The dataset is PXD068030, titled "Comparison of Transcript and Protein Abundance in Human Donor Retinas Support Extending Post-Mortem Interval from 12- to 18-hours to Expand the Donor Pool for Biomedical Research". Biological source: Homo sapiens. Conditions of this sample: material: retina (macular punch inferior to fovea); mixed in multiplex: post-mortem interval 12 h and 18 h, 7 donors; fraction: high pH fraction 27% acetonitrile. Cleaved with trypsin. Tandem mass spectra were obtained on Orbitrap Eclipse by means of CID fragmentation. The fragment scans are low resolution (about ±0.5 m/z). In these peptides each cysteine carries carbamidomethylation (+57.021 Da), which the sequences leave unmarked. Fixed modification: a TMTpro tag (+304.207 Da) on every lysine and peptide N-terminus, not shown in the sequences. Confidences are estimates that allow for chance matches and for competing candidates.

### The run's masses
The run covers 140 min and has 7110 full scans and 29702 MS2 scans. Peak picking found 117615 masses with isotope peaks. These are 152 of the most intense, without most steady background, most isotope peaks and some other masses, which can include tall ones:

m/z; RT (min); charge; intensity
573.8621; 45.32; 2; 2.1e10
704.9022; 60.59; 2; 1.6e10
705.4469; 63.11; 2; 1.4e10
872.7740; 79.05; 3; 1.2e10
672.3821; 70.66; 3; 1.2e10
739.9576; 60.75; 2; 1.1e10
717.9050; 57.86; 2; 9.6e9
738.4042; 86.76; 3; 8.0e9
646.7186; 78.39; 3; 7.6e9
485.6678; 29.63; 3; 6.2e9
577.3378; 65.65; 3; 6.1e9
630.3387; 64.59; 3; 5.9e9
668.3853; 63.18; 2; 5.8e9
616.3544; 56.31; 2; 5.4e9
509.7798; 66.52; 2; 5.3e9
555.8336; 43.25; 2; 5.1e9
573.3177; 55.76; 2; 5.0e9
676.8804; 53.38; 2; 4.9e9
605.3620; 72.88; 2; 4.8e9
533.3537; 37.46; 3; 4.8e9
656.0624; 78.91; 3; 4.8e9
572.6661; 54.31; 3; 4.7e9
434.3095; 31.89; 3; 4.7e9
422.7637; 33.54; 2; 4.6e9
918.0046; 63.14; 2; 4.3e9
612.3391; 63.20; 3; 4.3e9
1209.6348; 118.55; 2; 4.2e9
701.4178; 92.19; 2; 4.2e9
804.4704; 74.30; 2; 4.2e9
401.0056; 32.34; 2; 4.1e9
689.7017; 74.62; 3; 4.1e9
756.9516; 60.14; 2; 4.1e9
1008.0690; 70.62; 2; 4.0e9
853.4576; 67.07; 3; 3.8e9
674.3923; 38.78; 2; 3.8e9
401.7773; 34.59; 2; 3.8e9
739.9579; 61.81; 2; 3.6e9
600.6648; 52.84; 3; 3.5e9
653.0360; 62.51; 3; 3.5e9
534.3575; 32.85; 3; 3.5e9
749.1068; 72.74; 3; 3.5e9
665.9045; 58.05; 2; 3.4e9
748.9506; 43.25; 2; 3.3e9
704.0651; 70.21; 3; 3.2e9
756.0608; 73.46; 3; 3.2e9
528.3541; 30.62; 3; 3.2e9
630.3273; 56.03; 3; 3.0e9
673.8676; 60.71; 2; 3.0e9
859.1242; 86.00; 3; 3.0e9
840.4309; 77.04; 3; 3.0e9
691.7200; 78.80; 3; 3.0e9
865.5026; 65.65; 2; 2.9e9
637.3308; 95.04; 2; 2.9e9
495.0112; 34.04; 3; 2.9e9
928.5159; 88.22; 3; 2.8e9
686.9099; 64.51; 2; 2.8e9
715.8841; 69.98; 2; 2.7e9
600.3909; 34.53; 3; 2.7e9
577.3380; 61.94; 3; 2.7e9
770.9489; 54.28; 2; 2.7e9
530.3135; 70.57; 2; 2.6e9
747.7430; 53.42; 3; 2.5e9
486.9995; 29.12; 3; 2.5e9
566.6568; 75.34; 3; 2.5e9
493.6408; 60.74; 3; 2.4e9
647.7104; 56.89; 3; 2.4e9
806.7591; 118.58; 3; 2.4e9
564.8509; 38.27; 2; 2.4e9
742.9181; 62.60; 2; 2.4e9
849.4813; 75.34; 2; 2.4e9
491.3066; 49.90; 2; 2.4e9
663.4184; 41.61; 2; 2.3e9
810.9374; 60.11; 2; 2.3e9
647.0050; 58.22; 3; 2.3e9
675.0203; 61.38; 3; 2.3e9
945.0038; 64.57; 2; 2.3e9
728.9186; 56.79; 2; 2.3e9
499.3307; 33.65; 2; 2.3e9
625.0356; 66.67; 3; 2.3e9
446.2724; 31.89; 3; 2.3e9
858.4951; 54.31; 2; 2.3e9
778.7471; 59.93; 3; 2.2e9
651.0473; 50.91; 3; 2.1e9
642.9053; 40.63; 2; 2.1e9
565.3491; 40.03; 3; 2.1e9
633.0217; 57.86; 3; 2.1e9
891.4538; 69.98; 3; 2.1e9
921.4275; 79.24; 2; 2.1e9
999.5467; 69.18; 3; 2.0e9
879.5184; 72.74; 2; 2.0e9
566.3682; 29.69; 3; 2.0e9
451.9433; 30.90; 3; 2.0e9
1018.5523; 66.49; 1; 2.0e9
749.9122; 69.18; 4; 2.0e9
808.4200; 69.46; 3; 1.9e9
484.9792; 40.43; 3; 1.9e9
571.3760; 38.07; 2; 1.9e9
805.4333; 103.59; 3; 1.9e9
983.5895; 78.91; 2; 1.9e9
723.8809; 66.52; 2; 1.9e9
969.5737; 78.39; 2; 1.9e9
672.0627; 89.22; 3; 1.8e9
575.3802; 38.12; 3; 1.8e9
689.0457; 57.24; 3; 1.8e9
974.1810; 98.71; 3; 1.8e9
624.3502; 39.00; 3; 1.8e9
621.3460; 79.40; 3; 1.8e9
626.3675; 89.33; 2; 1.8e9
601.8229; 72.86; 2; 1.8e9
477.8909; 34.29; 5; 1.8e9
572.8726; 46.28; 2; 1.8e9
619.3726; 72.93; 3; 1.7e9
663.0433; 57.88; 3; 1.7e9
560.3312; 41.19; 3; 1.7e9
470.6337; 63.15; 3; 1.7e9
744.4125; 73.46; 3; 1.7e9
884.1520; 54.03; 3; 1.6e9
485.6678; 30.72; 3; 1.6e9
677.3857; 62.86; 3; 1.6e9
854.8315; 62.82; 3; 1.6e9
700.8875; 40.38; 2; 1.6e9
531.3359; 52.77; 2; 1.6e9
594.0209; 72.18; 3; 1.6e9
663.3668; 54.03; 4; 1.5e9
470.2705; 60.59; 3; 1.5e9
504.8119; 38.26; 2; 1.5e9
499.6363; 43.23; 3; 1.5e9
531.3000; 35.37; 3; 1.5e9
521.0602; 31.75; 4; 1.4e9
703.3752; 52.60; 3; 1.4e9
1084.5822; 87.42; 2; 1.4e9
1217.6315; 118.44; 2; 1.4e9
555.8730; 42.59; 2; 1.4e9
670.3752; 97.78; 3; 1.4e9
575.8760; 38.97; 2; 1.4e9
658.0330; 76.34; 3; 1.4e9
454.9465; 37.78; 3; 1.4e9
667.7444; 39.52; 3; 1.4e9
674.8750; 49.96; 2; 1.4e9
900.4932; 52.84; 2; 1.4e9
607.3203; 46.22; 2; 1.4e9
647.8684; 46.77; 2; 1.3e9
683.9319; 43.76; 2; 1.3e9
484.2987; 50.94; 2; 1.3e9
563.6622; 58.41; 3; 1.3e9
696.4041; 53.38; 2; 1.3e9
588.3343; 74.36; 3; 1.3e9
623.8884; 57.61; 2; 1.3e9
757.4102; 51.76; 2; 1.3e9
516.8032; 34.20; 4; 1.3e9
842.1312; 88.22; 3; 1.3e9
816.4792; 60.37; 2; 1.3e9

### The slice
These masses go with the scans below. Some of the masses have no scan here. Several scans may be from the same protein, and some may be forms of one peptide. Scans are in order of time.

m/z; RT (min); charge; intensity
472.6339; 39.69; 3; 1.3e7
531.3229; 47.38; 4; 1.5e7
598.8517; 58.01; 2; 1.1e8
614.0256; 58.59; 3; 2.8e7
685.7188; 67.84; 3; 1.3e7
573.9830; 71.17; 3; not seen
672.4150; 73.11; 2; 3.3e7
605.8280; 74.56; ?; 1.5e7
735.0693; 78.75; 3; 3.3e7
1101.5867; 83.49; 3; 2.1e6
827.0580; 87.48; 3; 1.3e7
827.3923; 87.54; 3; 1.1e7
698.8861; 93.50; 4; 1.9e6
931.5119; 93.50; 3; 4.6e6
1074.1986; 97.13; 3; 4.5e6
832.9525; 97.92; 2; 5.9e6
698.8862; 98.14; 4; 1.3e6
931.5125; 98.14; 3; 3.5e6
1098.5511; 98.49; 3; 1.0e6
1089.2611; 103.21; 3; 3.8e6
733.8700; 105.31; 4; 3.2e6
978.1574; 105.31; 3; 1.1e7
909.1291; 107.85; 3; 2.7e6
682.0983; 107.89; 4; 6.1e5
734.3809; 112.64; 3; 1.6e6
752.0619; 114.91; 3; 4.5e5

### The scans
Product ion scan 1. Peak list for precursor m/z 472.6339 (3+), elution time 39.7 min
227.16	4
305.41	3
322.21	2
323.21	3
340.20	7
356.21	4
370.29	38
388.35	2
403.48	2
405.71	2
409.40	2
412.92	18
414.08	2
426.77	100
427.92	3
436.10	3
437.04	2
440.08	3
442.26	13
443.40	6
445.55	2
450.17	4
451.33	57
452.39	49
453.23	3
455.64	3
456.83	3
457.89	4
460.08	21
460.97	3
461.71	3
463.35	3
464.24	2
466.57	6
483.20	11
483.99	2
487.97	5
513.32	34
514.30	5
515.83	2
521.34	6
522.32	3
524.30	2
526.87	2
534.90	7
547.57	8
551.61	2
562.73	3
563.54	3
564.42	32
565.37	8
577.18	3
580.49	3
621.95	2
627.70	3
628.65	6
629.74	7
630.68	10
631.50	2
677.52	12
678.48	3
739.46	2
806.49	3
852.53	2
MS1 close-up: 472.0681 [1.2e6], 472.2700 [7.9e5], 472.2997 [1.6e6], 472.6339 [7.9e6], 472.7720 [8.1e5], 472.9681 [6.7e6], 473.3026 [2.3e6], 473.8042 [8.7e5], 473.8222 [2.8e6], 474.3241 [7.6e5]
Peptide candidates:
* HAPELLK, probability 99%
From: Microtubule-associated protein tau (MAPT, P10636)
Peak assignments: 370.29 b4 2+; 426.77 b5 2+; 442.26 b1; 451.33 y1; 483.20 b6 2+; 487.97 y6 2+; 513.32 b2; 514.30 b2 M+1; 564.42 y2; 565.37 y2 M+1; 677.52 y3; 678.48 y3 M+1; 739.46 b4; 806.49 y4; 852.53 b5

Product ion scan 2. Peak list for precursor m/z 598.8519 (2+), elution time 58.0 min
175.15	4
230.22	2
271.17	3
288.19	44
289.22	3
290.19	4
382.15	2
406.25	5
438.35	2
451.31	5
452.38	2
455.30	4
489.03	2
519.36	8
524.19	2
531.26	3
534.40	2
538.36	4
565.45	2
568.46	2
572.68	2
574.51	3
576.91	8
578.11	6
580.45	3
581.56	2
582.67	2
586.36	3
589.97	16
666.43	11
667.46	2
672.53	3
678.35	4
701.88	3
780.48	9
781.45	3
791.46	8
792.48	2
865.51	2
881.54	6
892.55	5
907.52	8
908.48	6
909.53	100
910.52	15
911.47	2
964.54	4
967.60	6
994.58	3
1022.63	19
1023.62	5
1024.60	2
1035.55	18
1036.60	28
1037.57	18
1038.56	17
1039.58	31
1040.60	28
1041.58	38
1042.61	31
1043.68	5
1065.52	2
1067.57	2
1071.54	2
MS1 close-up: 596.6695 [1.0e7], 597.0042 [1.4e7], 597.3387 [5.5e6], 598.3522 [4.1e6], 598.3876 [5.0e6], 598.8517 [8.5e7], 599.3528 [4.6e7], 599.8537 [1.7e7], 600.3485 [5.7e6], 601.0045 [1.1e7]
Peptide candidates:
* TLFNELR, probability 99%
From: Transmembrane protein 33 (TMEM33, P57088)
Peak assignments: 175.15 y1; 271.17 y2-NH3; 288.19 y2; 406.25 b1; 519.36 b2; 531.26 y4; 589.97 precursor-H2O 2+; 666.43 b3; 667.46 b3 M+1; 678.35 y5; 780.48 b4; 781.45 b4 M+1; 791.46 y6; 792.48 y6 M+1; 881.54 a5; 892.55 b5-NH3; 909.53 b5; 910.52 b5 M+1; 994.58 a6; 1022.63 b6; 1023.62 b6 M+1

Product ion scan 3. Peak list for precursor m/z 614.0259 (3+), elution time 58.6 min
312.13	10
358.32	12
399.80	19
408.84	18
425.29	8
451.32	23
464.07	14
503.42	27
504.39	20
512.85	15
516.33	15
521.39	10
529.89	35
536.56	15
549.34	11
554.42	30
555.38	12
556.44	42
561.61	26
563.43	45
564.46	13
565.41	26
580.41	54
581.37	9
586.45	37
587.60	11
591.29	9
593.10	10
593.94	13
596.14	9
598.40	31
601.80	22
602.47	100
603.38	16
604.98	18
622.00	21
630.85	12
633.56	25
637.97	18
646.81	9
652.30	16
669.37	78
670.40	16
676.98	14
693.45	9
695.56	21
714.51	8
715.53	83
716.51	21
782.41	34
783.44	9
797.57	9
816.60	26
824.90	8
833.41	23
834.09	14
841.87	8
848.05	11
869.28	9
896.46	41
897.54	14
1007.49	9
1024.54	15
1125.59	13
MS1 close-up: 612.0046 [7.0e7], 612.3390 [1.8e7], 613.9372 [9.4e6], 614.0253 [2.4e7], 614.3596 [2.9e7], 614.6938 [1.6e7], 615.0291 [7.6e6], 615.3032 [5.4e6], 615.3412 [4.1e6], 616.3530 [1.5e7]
Peptide candidates:
* VVVITQNIDELHR, probability 99%
From: NAD-dependent protein deacylase sirtuin-5, mitochondrial (SIRT5, Q9NXA8)
Peak assignments: 312.13 y2; 425.29 y3; 503.42 b2; 512.85 y8 2+; 529.89 b7 2+; 554.42 y4; 555.38 y4 M+1; 563.43 y9 2+; 586.45 b8 2+; 602.47 b3; 603.38 b3 M+1; 652.30 y5-NH3; 669.37 y5; 670.40 y5 M+1; 715.53 b4; 716.51 b4 M+1; 782.41 y6; 783.44 y6 M+1; 816.60 b5; 896.46 y7; 897.54 y7 M+1; 1024.54 y8; 1125.59 y9

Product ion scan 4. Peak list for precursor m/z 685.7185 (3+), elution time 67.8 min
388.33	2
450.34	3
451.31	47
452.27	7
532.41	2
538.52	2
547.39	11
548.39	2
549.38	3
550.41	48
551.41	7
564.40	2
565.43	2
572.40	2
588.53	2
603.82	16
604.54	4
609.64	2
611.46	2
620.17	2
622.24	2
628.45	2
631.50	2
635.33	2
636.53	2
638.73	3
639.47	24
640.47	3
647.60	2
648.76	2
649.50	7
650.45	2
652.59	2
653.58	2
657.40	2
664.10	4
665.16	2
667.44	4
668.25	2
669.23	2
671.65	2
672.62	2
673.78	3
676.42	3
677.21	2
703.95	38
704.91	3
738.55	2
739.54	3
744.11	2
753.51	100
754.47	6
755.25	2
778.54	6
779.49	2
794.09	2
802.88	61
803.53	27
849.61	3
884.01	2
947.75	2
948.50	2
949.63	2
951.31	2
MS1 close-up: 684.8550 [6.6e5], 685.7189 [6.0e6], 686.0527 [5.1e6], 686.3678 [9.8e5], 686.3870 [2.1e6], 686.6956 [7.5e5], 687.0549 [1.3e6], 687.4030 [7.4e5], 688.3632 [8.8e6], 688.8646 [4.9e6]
Peptide candidates:
* DMQGSAQALAEVVK, probability 90%
From: Dystonin (DST, Q03001)
Peak assignments: 451.31 y1; 452.27 y1 M+1; 532.41 y2-H2O; 547.39 b8 2+; 550.41 y2; 603.82 b9 2+; 639.47 b10 2+; 649.50 y3; 650.45 y3 M+1; 703.95 b11 2+; 778.54 y4; 779.49 y4 M+1; 802.88 b13 2+; 849.61 y5

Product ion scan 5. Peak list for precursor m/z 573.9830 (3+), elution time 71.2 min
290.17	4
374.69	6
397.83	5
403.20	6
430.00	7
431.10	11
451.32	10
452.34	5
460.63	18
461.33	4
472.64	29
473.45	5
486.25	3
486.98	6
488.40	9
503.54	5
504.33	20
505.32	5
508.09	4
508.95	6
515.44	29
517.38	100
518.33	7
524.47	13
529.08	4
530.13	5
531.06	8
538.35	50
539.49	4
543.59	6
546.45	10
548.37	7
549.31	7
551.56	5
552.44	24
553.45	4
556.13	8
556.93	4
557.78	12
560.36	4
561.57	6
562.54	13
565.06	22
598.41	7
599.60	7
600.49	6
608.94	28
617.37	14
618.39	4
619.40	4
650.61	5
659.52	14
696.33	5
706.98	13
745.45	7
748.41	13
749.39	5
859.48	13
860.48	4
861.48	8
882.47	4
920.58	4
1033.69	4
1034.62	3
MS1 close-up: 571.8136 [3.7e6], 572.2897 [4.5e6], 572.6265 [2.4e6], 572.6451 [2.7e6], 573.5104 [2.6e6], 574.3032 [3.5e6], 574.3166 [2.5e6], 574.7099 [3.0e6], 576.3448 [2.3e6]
Peptide candidates:
* WQELNQLTIDR, probability 90%
From: Dystonin (DST, Q03001)
Peak assignments: 290.17 y2; 403.20 y3; 486.25 y4-H2O; 486.98 y8 2+; 488.40 b5 2+; 504.33 y4; 505.32 y4 M+1; 552.44 b6 2+; 608.94 b7 2+; 617.37 y5; 618.39 y5 M+1; 619.40 b2; 659.52 b8 2+; 706.98 b9-H2O 2+; 745.45 y6; 748.41 b3; 749.39 b3 M+1; 859.48 y7; 860.48 y7 M+1; 861.48 b4

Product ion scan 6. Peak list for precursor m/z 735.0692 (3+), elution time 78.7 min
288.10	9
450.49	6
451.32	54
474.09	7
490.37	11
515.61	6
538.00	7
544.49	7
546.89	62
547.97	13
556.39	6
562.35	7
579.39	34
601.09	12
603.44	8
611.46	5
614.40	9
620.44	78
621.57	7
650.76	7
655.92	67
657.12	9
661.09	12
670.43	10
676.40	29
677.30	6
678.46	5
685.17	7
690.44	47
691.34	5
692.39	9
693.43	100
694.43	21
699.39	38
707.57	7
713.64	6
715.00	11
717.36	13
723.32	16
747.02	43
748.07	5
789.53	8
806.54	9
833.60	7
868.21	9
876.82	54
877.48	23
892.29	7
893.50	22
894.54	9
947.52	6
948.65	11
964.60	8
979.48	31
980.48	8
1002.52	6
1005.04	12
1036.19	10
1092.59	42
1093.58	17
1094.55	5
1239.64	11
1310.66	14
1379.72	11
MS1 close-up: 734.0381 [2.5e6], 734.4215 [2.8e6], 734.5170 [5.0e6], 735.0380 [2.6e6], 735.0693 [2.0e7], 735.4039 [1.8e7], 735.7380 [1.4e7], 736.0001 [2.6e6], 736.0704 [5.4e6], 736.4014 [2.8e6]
Peptide candidates:
* MIEDGEIFASINQK, probability 99%
From: COP9 signalosome complex subunit 3 (COPS3, Q9UNS2)
Peak assignments: 451.32 y1; 490.37 b6 2+; 538.00 b7-H2O 2+; 546.89 b7 2+; 556.39 y7 2+; 562.35 y2-NH3; 579.39 y2; 611.46 b8-H2O 2+; 620.44 b8 2+; 655.92 b9 2+; 676.40 y3-NH3; 690.44 b10-H2O 2+; 693.43 y3; 694.43 y3 M+1; 699.39 b10 2+; 747.02 b11-H2O 2+; 789.53 y4-NH3; 806.54 y4; 868.21 b13-H2O 2+; 876.82 b13 2+; 893.50 y5; 894.54 y5 M+1; 947.52 y6-NH3; 964.60 y6; 979.48 b6; 980.48 b6 M+1; 1092.59 b7; 1093.58 b7 M+1; 1239.64 b8; 1310.66 b9; 1379.72 b10-H2O

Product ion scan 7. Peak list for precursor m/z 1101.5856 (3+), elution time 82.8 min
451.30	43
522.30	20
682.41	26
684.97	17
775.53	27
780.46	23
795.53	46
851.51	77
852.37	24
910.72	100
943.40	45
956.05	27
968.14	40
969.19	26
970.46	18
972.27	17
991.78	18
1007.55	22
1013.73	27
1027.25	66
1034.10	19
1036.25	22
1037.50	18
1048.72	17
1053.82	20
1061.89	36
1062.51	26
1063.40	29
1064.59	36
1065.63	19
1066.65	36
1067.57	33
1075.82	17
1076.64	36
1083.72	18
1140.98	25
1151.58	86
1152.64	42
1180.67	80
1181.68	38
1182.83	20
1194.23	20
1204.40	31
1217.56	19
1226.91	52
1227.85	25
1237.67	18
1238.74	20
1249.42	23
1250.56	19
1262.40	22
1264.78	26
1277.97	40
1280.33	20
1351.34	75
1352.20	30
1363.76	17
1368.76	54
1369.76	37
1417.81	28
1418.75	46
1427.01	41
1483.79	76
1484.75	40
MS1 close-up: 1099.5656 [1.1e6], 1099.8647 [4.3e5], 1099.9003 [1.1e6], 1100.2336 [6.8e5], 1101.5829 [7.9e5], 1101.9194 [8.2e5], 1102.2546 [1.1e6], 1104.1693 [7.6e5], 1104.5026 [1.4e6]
Peptide candidates:
* TIYISGQIGMDPSSGQLVSGGVAEEAK, probability 99%
From: 2-iminobutanoate/2-iminopropanoate deaminase (RIDA, P52758)
Peak assignments: 451.30 y1; 522.30 y2; 682.41 b3; 780.46 y4; 795.53 b4; 851.51 y5; 852.37 y5 M+1; 910.72 y16 2+; 968.14 y17 2+; 970.46 b16 2+; 1007.55 y7; 1027.25 b17 2+; 1061.89 y19 2+; 1064.59 y8; 1065.63 y8 M+1; 1076.64 b18 2+; 1151.58 y9; 1152.64 y9 M+1; 1180.67 b8; 1181.68 b8 M+1; 1226.91 b22 2+; 1237.67 b9; 1262.40 b23 2+; 1363.76 y11; 1368.76 b10; 1369.76 b10 M+1; 1417.81 b26-H2O 2+; 1427.01 b26 2+; 1483.79 b11; 1484.75 b11 M+1

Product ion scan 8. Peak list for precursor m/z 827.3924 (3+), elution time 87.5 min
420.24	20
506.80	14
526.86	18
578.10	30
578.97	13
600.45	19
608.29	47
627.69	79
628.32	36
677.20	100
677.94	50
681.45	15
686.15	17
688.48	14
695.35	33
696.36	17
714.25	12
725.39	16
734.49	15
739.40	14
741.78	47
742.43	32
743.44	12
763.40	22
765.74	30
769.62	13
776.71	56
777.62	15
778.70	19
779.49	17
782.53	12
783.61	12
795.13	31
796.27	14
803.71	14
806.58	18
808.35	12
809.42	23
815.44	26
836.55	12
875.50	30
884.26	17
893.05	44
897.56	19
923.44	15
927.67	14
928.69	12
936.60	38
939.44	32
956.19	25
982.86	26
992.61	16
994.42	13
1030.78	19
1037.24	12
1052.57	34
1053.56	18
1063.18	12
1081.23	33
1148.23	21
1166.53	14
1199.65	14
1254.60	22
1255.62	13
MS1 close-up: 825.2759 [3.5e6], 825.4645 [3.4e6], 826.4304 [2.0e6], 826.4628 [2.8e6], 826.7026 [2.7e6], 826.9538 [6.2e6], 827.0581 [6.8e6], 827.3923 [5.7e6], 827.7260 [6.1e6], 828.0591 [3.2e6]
Peptide candidates:
* TMGMVDIFNGDADLSGMTGSR selected as M+1, probability 99%
From: Serpin B3 (SERPINB3, P29508)
Peak assignments: 420.24 y4; 608.29 y6; 686.15 b10 2+; 695.35 y7; 696.36 y7 M+1; 714.25 y14 2+; 725.39 b4; 734.49 b11-H2O 2+; 808.35 y8; 836.55 b13 2+; 893.05 b14 2+; 923.44 y9; 927.67 b15-H2O 2+; 936.60 b15 2+; 939.44 b6; 956.19 b16-H2O 2+; 994.42 y10; 1030.78 b17 2+; 1052.57 b7; 1053.56 b7 M+1; 1081.23 b18 2+; 1166.53 y12; 1199.65 b8

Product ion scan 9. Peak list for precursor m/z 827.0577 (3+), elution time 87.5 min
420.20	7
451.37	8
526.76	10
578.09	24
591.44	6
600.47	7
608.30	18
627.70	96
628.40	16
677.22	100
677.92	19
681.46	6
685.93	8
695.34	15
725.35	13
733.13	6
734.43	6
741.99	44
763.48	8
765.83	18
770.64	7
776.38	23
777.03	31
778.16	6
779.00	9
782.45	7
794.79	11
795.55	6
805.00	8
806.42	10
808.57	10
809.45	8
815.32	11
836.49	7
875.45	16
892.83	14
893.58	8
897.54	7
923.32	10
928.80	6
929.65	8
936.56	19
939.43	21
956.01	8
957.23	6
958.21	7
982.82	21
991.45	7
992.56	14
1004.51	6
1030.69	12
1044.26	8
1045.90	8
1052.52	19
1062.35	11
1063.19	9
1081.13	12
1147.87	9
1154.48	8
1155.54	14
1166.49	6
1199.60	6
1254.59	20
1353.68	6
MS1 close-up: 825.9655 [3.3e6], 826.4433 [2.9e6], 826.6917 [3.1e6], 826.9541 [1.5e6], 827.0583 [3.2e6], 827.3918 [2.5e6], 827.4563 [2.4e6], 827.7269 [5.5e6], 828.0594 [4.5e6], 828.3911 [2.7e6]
Peptide candidates:
* TMGMVDIFNGDADLSGMTGSR, probability 99%
From: Serpin B3 (SERPINB3, P29508)
Peak assignments: 420.20 y4; 526.76 b7 2+; 608.30 y6; 677.22 b10-H2O 2+ or y7-H2O; 685.93 b10 2+; 695.34 y7; 725.35 b4; 734.43 b11-H2O 2+; 779.00 b12 2+; 806.42 b5-H2O; 836.49 b13 2+; 892.83 b14 2+; 923.32 y9; 936.56 b15 2+; 939.43 b6; 956.01 b16-H2O 2+; 1030.69 b17 2+; 1052.52 b7; 1081.13 b18 2+; 1166.49 y12; 1199.60 b8; 1353.68 b10-NH3

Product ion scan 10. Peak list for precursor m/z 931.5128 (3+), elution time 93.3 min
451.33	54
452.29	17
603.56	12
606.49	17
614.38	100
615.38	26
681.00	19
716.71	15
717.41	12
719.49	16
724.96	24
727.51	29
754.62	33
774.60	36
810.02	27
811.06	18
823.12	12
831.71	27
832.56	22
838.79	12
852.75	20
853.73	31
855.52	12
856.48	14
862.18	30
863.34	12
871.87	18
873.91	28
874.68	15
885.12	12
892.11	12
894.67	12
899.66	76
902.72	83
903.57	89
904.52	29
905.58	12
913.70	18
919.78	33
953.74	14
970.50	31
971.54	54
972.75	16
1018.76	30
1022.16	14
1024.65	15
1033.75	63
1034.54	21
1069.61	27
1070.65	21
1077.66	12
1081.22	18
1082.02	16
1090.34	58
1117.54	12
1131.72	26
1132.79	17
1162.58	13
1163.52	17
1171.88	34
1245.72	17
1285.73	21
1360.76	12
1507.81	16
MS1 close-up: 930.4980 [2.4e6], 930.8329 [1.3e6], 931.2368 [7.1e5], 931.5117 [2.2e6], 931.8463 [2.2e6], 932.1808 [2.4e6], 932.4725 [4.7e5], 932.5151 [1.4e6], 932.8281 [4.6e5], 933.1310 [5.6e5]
Peptide candidates:
* TTVLLADINDFNTVN[Deamidated]EIYK, probability 85%
* TTVLLADINDFN[Deamidated]TVNEIYK, probability 15%
From: 2-iminobutanoate/2-iminopropanoate deaminase (RIDA, P52758)
Peak assignments (first sequence): 451.33 y1; 452.29 y1 M+1; 606.49 b3; 614.38 y2; 615.38 y2 M+1; 681.00 b10 2+; 719.49 b4; 727.51 y3; 754.62 b11 2+; 774.60 y10 2+; 831.71 y11 2+; 856.48 y4; 862.18 b13 2+; 902.72 b14-H2O 2+; 903.57 b6; 904.52 b6 M+1; 971.54 y5; 1018.76 b7; 1024.65 b16-H2O 2+; 1033.75 b16 2+; 1070.65 y6; 1081.22 b17-H2O 2+; 1090.34 b17 2+; 1131.72 b8; 1132.79 b8 M+1; 1162.58 b18-H2O 2+; 1171.88 b18 2+; 1245.72 b9; 1285.73 y8; 1360.76 b10; 1507.81 b11

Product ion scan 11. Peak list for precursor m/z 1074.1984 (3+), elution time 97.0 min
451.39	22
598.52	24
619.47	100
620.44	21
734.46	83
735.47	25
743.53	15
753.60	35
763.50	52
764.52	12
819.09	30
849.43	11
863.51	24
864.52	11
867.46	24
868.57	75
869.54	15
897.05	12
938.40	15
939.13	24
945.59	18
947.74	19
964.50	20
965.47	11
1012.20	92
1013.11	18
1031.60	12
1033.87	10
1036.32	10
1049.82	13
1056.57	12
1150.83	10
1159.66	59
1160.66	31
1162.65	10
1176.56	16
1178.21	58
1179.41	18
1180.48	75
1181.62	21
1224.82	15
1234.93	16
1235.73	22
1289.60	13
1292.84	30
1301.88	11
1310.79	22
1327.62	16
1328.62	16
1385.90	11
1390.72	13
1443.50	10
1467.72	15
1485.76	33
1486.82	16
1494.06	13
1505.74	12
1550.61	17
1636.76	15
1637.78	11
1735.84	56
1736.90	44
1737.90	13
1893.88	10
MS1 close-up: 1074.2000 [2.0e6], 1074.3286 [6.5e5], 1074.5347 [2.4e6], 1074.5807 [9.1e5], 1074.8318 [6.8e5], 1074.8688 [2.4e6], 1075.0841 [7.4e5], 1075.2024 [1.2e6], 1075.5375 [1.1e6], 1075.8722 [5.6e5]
Peptide candidates:
* LLNNWDVCADMVGTFTDTEDPAK, probability 99%
From: Retinol-binding protein 4 (RBP4, P02753)
Peak assignments: 451.39 y1; 619.47 y3; 620.44 y3 M+1; 734.46 y4; 735.47 y4 M+1; 743.53 y11 2+; 753.60 b10 2+; 819.09 b11 2+; 849.43 y13-H2O 2+; 863.51 y5; 864.52 y5 M+1; 868.57 b12 2+; 897.05 b13 2+; 945.59 b5; 947.74 b14 2+; 964.50 y6; 965.47 y6 M+1; 1012.20 b15-H2O 2+; 1031.60 y16 2+; 1159.66 b7; 1160.66 b7 M+1; 1162.65 y8-H2O; 1180.48 y8; 1181.62 y8 M+1; 1292.84 b20-H2O 2+; 1301.88 b20 2+; 1327.62 y9; 1328.62 y9 M+1; 1385.90 b22 2+; 1390.72 b9; 1467.72 y11-H2O; 1485.76 y11; 1486.82 y11 M+1; 1505.74 b10; 1636.76 b11; 1637.78 b11 M+1; 1735.84 b12; 1736.90 b12 M+1; 1893.88 b14

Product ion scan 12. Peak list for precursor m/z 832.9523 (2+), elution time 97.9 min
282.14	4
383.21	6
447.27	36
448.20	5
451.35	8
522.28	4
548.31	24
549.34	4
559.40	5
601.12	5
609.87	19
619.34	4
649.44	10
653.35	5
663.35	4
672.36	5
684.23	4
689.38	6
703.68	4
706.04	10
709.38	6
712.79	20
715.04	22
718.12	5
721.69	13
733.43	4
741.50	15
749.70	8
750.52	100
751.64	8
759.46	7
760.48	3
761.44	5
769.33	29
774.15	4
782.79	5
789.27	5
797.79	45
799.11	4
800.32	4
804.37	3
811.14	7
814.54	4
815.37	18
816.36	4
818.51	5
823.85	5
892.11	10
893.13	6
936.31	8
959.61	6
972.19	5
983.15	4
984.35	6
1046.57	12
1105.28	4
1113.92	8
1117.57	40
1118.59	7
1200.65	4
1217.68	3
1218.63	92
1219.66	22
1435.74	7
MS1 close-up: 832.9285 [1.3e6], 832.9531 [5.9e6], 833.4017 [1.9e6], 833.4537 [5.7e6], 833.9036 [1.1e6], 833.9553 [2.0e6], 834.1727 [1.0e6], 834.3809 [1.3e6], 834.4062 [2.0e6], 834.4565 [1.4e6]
Peptide candidates:
* WQAQDLATPLAF, probability 85%
From: NAD-dependent protein deacylase sirtuin-5, mitochondrial (SIRT5, Q9NXA8)
Peak assignments: 447.27 y4; 448.20 y4 M+1; 548.31 y5; 549.34 y5 M+1; 672.36 b3-H2O; 818.51 b4; 1046.57 y10 or b6; 1117.57 b7; 1118.59 b7 M+1; 1200.65 b8-H2O; 1218.63 b8; 1219.66 b8 M+1

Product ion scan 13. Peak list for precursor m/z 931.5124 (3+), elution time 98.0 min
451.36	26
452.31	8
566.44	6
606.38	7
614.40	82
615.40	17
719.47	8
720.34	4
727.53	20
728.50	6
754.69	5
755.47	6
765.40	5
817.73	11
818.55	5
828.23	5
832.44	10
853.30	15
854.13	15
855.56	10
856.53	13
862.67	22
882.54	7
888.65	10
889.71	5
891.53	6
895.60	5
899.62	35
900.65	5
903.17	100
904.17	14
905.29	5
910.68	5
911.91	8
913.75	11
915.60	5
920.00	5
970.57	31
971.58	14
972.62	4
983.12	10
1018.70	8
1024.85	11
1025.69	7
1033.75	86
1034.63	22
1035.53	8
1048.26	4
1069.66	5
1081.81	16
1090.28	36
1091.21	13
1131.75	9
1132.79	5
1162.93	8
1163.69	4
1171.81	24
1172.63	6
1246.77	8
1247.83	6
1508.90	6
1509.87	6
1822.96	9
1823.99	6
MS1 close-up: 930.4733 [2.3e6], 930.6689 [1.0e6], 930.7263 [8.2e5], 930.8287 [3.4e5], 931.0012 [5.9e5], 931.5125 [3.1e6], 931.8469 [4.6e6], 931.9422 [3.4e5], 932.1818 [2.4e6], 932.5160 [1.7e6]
Same precursor as scan 10, but 5 min later. A modification may sit on another residue here, which would move the fragments between the two sites. Shared peaks include that scan's b13 2+, b16 2+, b17 2+, b18 2+, y1, y2, y3 and y4.
Peptide candidates:
* TTVLLADIN[Deamidated]DFNTVNEIYK, probability 90%
* TTVLLADINDFN[Deamidated]TVNEIYK, probability 5%
From: 2-iminobutanoate/2-iminopropanoate deaminase (RIDA, P52758)
Peak assignments (first sequence): 451.36 y1; 452.31 y1 M+1; 606.38 b3; 614.40 y2; 615.40 y2 M+1; 719.47 b4; 720.34 b4 M+1; 727.53 y3; 728.50 y3 M+1; 832.44 b5; 856.53 y4; 862.67 b13 2+; 903.17 b14-H2O 2+; 911.91 b14 2+; 970.57 y5; 971.58 y5 M+1; 1018.70 b7; 1033.75 b16 2+; 1069.66 y6; 1090.28 b17 2+; 1131.75 b8; 1132.79 b8 M+1; 1171.81 b18 2+; 1246.77 b9; 1247.83 b9 M+1; 1508.90 b11; 1509.87 b11 M+1; 1822.96 b14; 1823.99 b14 M+1

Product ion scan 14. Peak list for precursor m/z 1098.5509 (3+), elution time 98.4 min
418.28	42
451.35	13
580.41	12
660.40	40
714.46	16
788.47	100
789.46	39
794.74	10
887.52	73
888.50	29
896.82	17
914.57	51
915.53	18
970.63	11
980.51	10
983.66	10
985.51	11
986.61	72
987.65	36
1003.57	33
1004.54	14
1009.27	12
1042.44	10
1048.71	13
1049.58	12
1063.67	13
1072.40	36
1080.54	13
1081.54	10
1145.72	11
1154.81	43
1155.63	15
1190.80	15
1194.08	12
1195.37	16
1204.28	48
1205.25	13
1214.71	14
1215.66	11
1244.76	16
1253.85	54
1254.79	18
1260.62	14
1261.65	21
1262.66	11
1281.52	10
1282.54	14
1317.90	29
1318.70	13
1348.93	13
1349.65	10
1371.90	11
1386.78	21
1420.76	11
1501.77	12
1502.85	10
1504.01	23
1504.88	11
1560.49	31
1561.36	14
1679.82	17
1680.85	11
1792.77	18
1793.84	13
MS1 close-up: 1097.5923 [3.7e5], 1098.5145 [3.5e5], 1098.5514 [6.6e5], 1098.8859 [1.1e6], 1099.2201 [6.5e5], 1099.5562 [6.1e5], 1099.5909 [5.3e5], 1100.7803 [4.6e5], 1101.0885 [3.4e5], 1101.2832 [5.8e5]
Peptide candidates:
* LPAQSIWCCCVLDN[Deamidated]GDIVVGASDGIIR, probability 90%
From: Phospholipase A-2-activating protein (PLAA, Q9Y263)
Peak assignments: 418.28 b1; 660.40 y6; 714.46 b4; 788.47 y8; 789.46 y8 M+1; 887.52 y9; 888.50 y9 M+1; 914.57 b6; 915.53 b6 M+1; 986.61 y10; 987.65 y10 M+1; 1145.72 b17-H2O 2+; 1154.81 b17 2+; 1190.80 y21 2+; 1204.28 b18 2+; 1214.71 y12; 1215.66 y12 M+1; 1244.76 b19-H2O 2+; 1253.85 b19 2+; 1260.62 b8; 1317.90 b21 2+; 1386.78 y14; 1420.76 b9; 1501.77 y15; 1502.85 y15 M+1; 1504.01 b25 2+; 1560.49 b26 2+; 1679.82 b11; 1680.85 b11 M+1; 1792.77 b12; 1793.84 b12 M+1

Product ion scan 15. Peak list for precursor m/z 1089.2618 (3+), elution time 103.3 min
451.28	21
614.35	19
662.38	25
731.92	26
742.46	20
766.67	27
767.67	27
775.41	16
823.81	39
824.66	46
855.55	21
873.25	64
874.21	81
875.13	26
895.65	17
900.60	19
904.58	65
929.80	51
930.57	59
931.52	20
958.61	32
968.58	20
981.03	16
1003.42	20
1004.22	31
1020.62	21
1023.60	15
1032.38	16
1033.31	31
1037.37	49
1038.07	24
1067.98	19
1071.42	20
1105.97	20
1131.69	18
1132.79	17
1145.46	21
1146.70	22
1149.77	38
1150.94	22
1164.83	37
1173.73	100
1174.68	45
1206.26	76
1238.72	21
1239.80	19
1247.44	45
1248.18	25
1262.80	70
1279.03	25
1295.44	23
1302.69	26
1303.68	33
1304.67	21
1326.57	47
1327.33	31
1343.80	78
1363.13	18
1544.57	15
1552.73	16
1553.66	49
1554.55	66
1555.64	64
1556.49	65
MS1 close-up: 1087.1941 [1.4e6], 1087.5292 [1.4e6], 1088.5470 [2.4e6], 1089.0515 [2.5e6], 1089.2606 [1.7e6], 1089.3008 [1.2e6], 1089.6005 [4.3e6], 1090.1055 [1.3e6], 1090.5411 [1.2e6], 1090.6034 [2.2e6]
Peptide candidates:
* LEDLVQESMEEKEELLQYK, probability 99%
From: Dystonin (DST, Q03001)
Peak assignments: 451.28 y1; 614.35 y2; 662.38 b3; 742.46 y3; 775.41 b4; 855.55 y4; 968.58 y5; 1020.62 b12 2+; 1067.98 y12 2+; 1131.69 b7; 1149.77 b14 2+; 1206.26 b15 2+; 1262.80 b16 2+; 1302.69 y16 2+; 1326.57 b17 2+

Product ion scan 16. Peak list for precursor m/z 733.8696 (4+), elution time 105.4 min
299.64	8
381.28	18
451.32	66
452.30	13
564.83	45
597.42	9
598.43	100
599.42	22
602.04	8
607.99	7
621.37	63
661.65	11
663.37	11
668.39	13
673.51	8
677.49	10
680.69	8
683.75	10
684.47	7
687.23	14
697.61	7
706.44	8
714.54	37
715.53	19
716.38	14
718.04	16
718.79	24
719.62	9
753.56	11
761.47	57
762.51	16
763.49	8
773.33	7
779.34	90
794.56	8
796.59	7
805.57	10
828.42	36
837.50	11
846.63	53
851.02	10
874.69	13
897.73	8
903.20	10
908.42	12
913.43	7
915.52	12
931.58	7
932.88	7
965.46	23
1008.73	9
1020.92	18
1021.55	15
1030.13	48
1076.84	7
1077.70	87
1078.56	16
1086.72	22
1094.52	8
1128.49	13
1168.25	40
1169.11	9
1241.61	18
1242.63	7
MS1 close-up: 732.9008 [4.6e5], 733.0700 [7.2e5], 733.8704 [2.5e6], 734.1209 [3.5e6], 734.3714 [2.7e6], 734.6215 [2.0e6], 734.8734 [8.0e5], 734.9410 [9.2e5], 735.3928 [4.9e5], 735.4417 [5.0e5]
Peptide candidates:
* GETDEEYLWCIEQTLYFK, probability 99%
From: Adenosylhomocysteinase (AHCY, P23526)
Peak assignments: 299.64 y2 2+; 381.28 y3 2+; 451.32 y1; 452.30 y1 M+1; 564.83 b7 2+; 598.43 y2; 599.42 y2 M+1; 621.37 b8 2+; 673.51 y8 2+; 714.54 b9 2+; 753.56 y9 2+; 761.47 y3; 762.51 y3 M+1; 794.56 b10 2+; 837.50 y10-H2O 2+; 846.63 y10 2+; 851.02 b11 2+; 874.69 y4; 903.20 y11 2+; 915.52 b12 2+; 965.46 b6; 1030.13 b14 2+; 1077.70 b15-H2O 2+; 1086.72 b15 2+ or y6-NH3; 1128.49 b7; 1168.25 b16 2+; 1241.61 b8; 1242.63 b8 M+1

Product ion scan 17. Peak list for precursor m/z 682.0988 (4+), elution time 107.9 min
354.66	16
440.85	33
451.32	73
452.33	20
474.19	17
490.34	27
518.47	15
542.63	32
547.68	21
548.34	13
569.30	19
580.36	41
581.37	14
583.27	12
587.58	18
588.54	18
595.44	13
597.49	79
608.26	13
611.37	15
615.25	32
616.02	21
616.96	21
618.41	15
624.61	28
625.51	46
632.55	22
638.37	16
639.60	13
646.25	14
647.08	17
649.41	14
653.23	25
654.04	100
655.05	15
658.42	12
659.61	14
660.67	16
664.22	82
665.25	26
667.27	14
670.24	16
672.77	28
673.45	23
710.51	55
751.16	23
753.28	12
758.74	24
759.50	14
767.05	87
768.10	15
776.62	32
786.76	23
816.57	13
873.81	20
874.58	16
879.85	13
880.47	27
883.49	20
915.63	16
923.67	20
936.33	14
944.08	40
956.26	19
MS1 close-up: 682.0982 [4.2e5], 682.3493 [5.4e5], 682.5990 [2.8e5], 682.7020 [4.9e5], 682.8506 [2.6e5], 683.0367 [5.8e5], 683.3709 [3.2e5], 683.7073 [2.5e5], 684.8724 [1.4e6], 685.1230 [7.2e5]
Peptide candidates:
* AEDFIVDVINMDYGMQEK, probability 99%
From: Deoxynucleoside triphosphate triphosphohydrolase SAMHD1 (SAMHD1, Q9Y3Z3)
Peak assignments: 451.32 y1; 452.33 y1 M+1; 580.36 y2; 581.37 y2 M+1; 654.04 b9 2+; 710.51 y9 2+; 767.05 y10 2+; 776.62 b11 2+; 816.57 y11 2+; 880.47 b5; 915.63 b13 2+; 923.67 y13 2+; 944.08 b14 2+

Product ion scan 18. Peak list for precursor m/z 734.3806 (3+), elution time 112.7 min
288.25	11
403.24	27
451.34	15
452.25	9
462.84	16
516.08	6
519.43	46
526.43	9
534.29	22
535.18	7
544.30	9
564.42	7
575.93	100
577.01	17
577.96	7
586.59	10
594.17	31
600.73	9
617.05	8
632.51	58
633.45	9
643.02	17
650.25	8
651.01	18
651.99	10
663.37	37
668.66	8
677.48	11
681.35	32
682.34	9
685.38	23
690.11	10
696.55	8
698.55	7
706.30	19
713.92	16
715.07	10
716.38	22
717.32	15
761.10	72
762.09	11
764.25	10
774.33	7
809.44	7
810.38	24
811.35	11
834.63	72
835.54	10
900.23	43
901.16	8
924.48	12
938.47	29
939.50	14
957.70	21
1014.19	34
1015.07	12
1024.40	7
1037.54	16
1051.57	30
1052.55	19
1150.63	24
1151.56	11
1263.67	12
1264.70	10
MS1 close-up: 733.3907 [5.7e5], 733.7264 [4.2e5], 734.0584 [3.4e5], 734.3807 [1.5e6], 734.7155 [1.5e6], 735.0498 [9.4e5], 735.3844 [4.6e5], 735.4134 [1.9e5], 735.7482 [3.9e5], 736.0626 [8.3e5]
Peptide candidates:
* MQSSADLIIQEFMDLR, probability 99%
From: Dystonin (DST, Q03001)
Peak assignments: 288.25 y2; 403.24 y3; 519.43 b7 2+; 526.43 y8 2+; 534.29 y4; 535.18 y4 M+1; 564.42 b2; 575.93 b8 2+; 632.51 b9 2+; 663.37 y5-H2O; 681.35 y5; 682.34 y5 M+1; 696.55 b10 2+; 761.10 b11 2+; 809.44 b5; 810.38 y6; 811.35 y6 M+1; 834.63 b12 2+; 900.23 b13 2+; 924.48 b6; 938.47 y7; 939.50 y7 M+1; 957.70 b14 2+; 1014.19 b15 2+; 1037.54 b7; 1051.57 y8; 1052.55 y8 M+1; 1150.63 b8; 1151.56 b8 M+1; 1263.67 b9; 1264.70 b9 M+1

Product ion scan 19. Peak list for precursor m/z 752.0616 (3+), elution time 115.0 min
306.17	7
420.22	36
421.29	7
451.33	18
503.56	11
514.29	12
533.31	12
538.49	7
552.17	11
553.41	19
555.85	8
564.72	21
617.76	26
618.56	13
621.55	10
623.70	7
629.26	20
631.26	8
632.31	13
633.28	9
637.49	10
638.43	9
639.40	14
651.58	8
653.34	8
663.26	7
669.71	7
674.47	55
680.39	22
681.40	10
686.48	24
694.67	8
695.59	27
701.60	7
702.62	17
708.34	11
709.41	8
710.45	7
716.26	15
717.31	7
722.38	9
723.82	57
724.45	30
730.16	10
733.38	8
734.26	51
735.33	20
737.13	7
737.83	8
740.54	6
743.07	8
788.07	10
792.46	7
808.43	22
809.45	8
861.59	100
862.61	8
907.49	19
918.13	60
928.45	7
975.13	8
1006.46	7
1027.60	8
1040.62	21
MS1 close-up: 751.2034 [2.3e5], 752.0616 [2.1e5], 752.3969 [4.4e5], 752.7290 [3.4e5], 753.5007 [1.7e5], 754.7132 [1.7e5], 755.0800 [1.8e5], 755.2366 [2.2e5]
Peptide candidates:
* GSVDEDVVELVQFLNMR, probability 99%
From: tRNA wybutosine-synthesizing protein 3 homolog (TYW3, Q6IPR3)
Peak assignments: 306.17 y2; 420.22 y3; 533.31 y4; 553.41 b8 2+; 617.76 b9 2+; 674.47 y11 2+ or b10 2+; 680.39 y5; 681.40 y5 M+1; 723.82 b11 2+; 792.46 b5; 808.43 y6; 809.45 y6 M+1; 861.59 b13 2+; 907.49 y7 or b6; 918.13 b14 2+; 975.13 b15 2+; 1006.46 b7; 1040.62 b16 2+

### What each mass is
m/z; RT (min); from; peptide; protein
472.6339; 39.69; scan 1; HAPELLK; MAPT
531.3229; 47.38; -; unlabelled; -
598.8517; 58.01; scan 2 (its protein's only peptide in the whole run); TLFNELR; TMEM33 (rests on one peptide)
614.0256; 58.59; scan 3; VVVITQNIDELHR; SIRT5
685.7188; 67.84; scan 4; DMQGSAQALAEVVK; DST
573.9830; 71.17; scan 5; WQELNQLTIDR; DST
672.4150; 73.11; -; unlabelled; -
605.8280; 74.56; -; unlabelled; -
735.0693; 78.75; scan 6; MIEDGEIFASINQK; COPS3
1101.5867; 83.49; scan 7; TIYISGQIGMDPSSGQLVSGGVAEEAK; RIDA
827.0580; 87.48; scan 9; TMGMVDIFNGDADLSGMTGSR; SERPINB3
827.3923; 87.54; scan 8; TMGMVDIFNGDADLSGMTGSR selected as M+1; SERPINB3
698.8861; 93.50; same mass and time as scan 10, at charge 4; TTVLLADINDFNTVN[Deamidated]EIYK (site uncertain); RIDA
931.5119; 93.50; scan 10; TTVLLADINDFNTVN[Deamidated]EIYK (site uncertain); RIDA
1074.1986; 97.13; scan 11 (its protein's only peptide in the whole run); LLNNWDVCADMVGTFTDTEDPAK; RBP4 (rests on one peptide)
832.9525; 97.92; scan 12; WQAQDLATPLAF; SIRT5
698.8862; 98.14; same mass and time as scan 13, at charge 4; TTVLLADIN[Deamidated]DFNTVNEIYK (site uncertain); RIDA
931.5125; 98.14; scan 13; TTVLLADIN[Deamidated]DFNTVNEIYK (site uncertain); RIDA
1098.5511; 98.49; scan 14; LPAQSIWCCCVLDN[Deamidated]GDIVVGASDGIIR; PLAA
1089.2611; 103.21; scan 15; LEDLVQESMEEKEELLQYK; DST
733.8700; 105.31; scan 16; GETDEEYLWCIEQTLYFK; AHCY
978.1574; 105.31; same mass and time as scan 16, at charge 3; GETDEEYLWCIEQTLYFK; AHCY
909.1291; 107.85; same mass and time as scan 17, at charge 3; AEDFIVDVINMDYGMQEK; SAMHD1
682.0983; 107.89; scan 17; AEDFIVDVINMDYGMQEK; SAMHD1
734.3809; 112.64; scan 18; MQSSADLIIQEFMDLR; DST
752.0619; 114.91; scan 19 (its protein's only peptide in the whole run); GSVDEDVVELVQFLNMR; TYW3 (rests on one peptide)

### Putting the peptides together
- Scans 3 and 12: 2 peptides of NAD-dependent protein deacylase sirtuin-5, mitochondrial (SIRT5, Q9NXA8). These scans cover residues 80-91 and 135-147 of its 310 residues.
- Scans 4, 5, 15 and 18: 4 peptides of Dystonin (DST, Q03001). These scans cover residues 843-861, 1389-1404, 3692-3705 and 4606-4616 of its 7570 residues.
- Scans 7, 10 and 13: 2 peptides of 2-iminobutanoate/2-iminopropanoate deaminase (RIDA, P52758). These scans cover residues 30-56 and 79-97 of its 137 residues.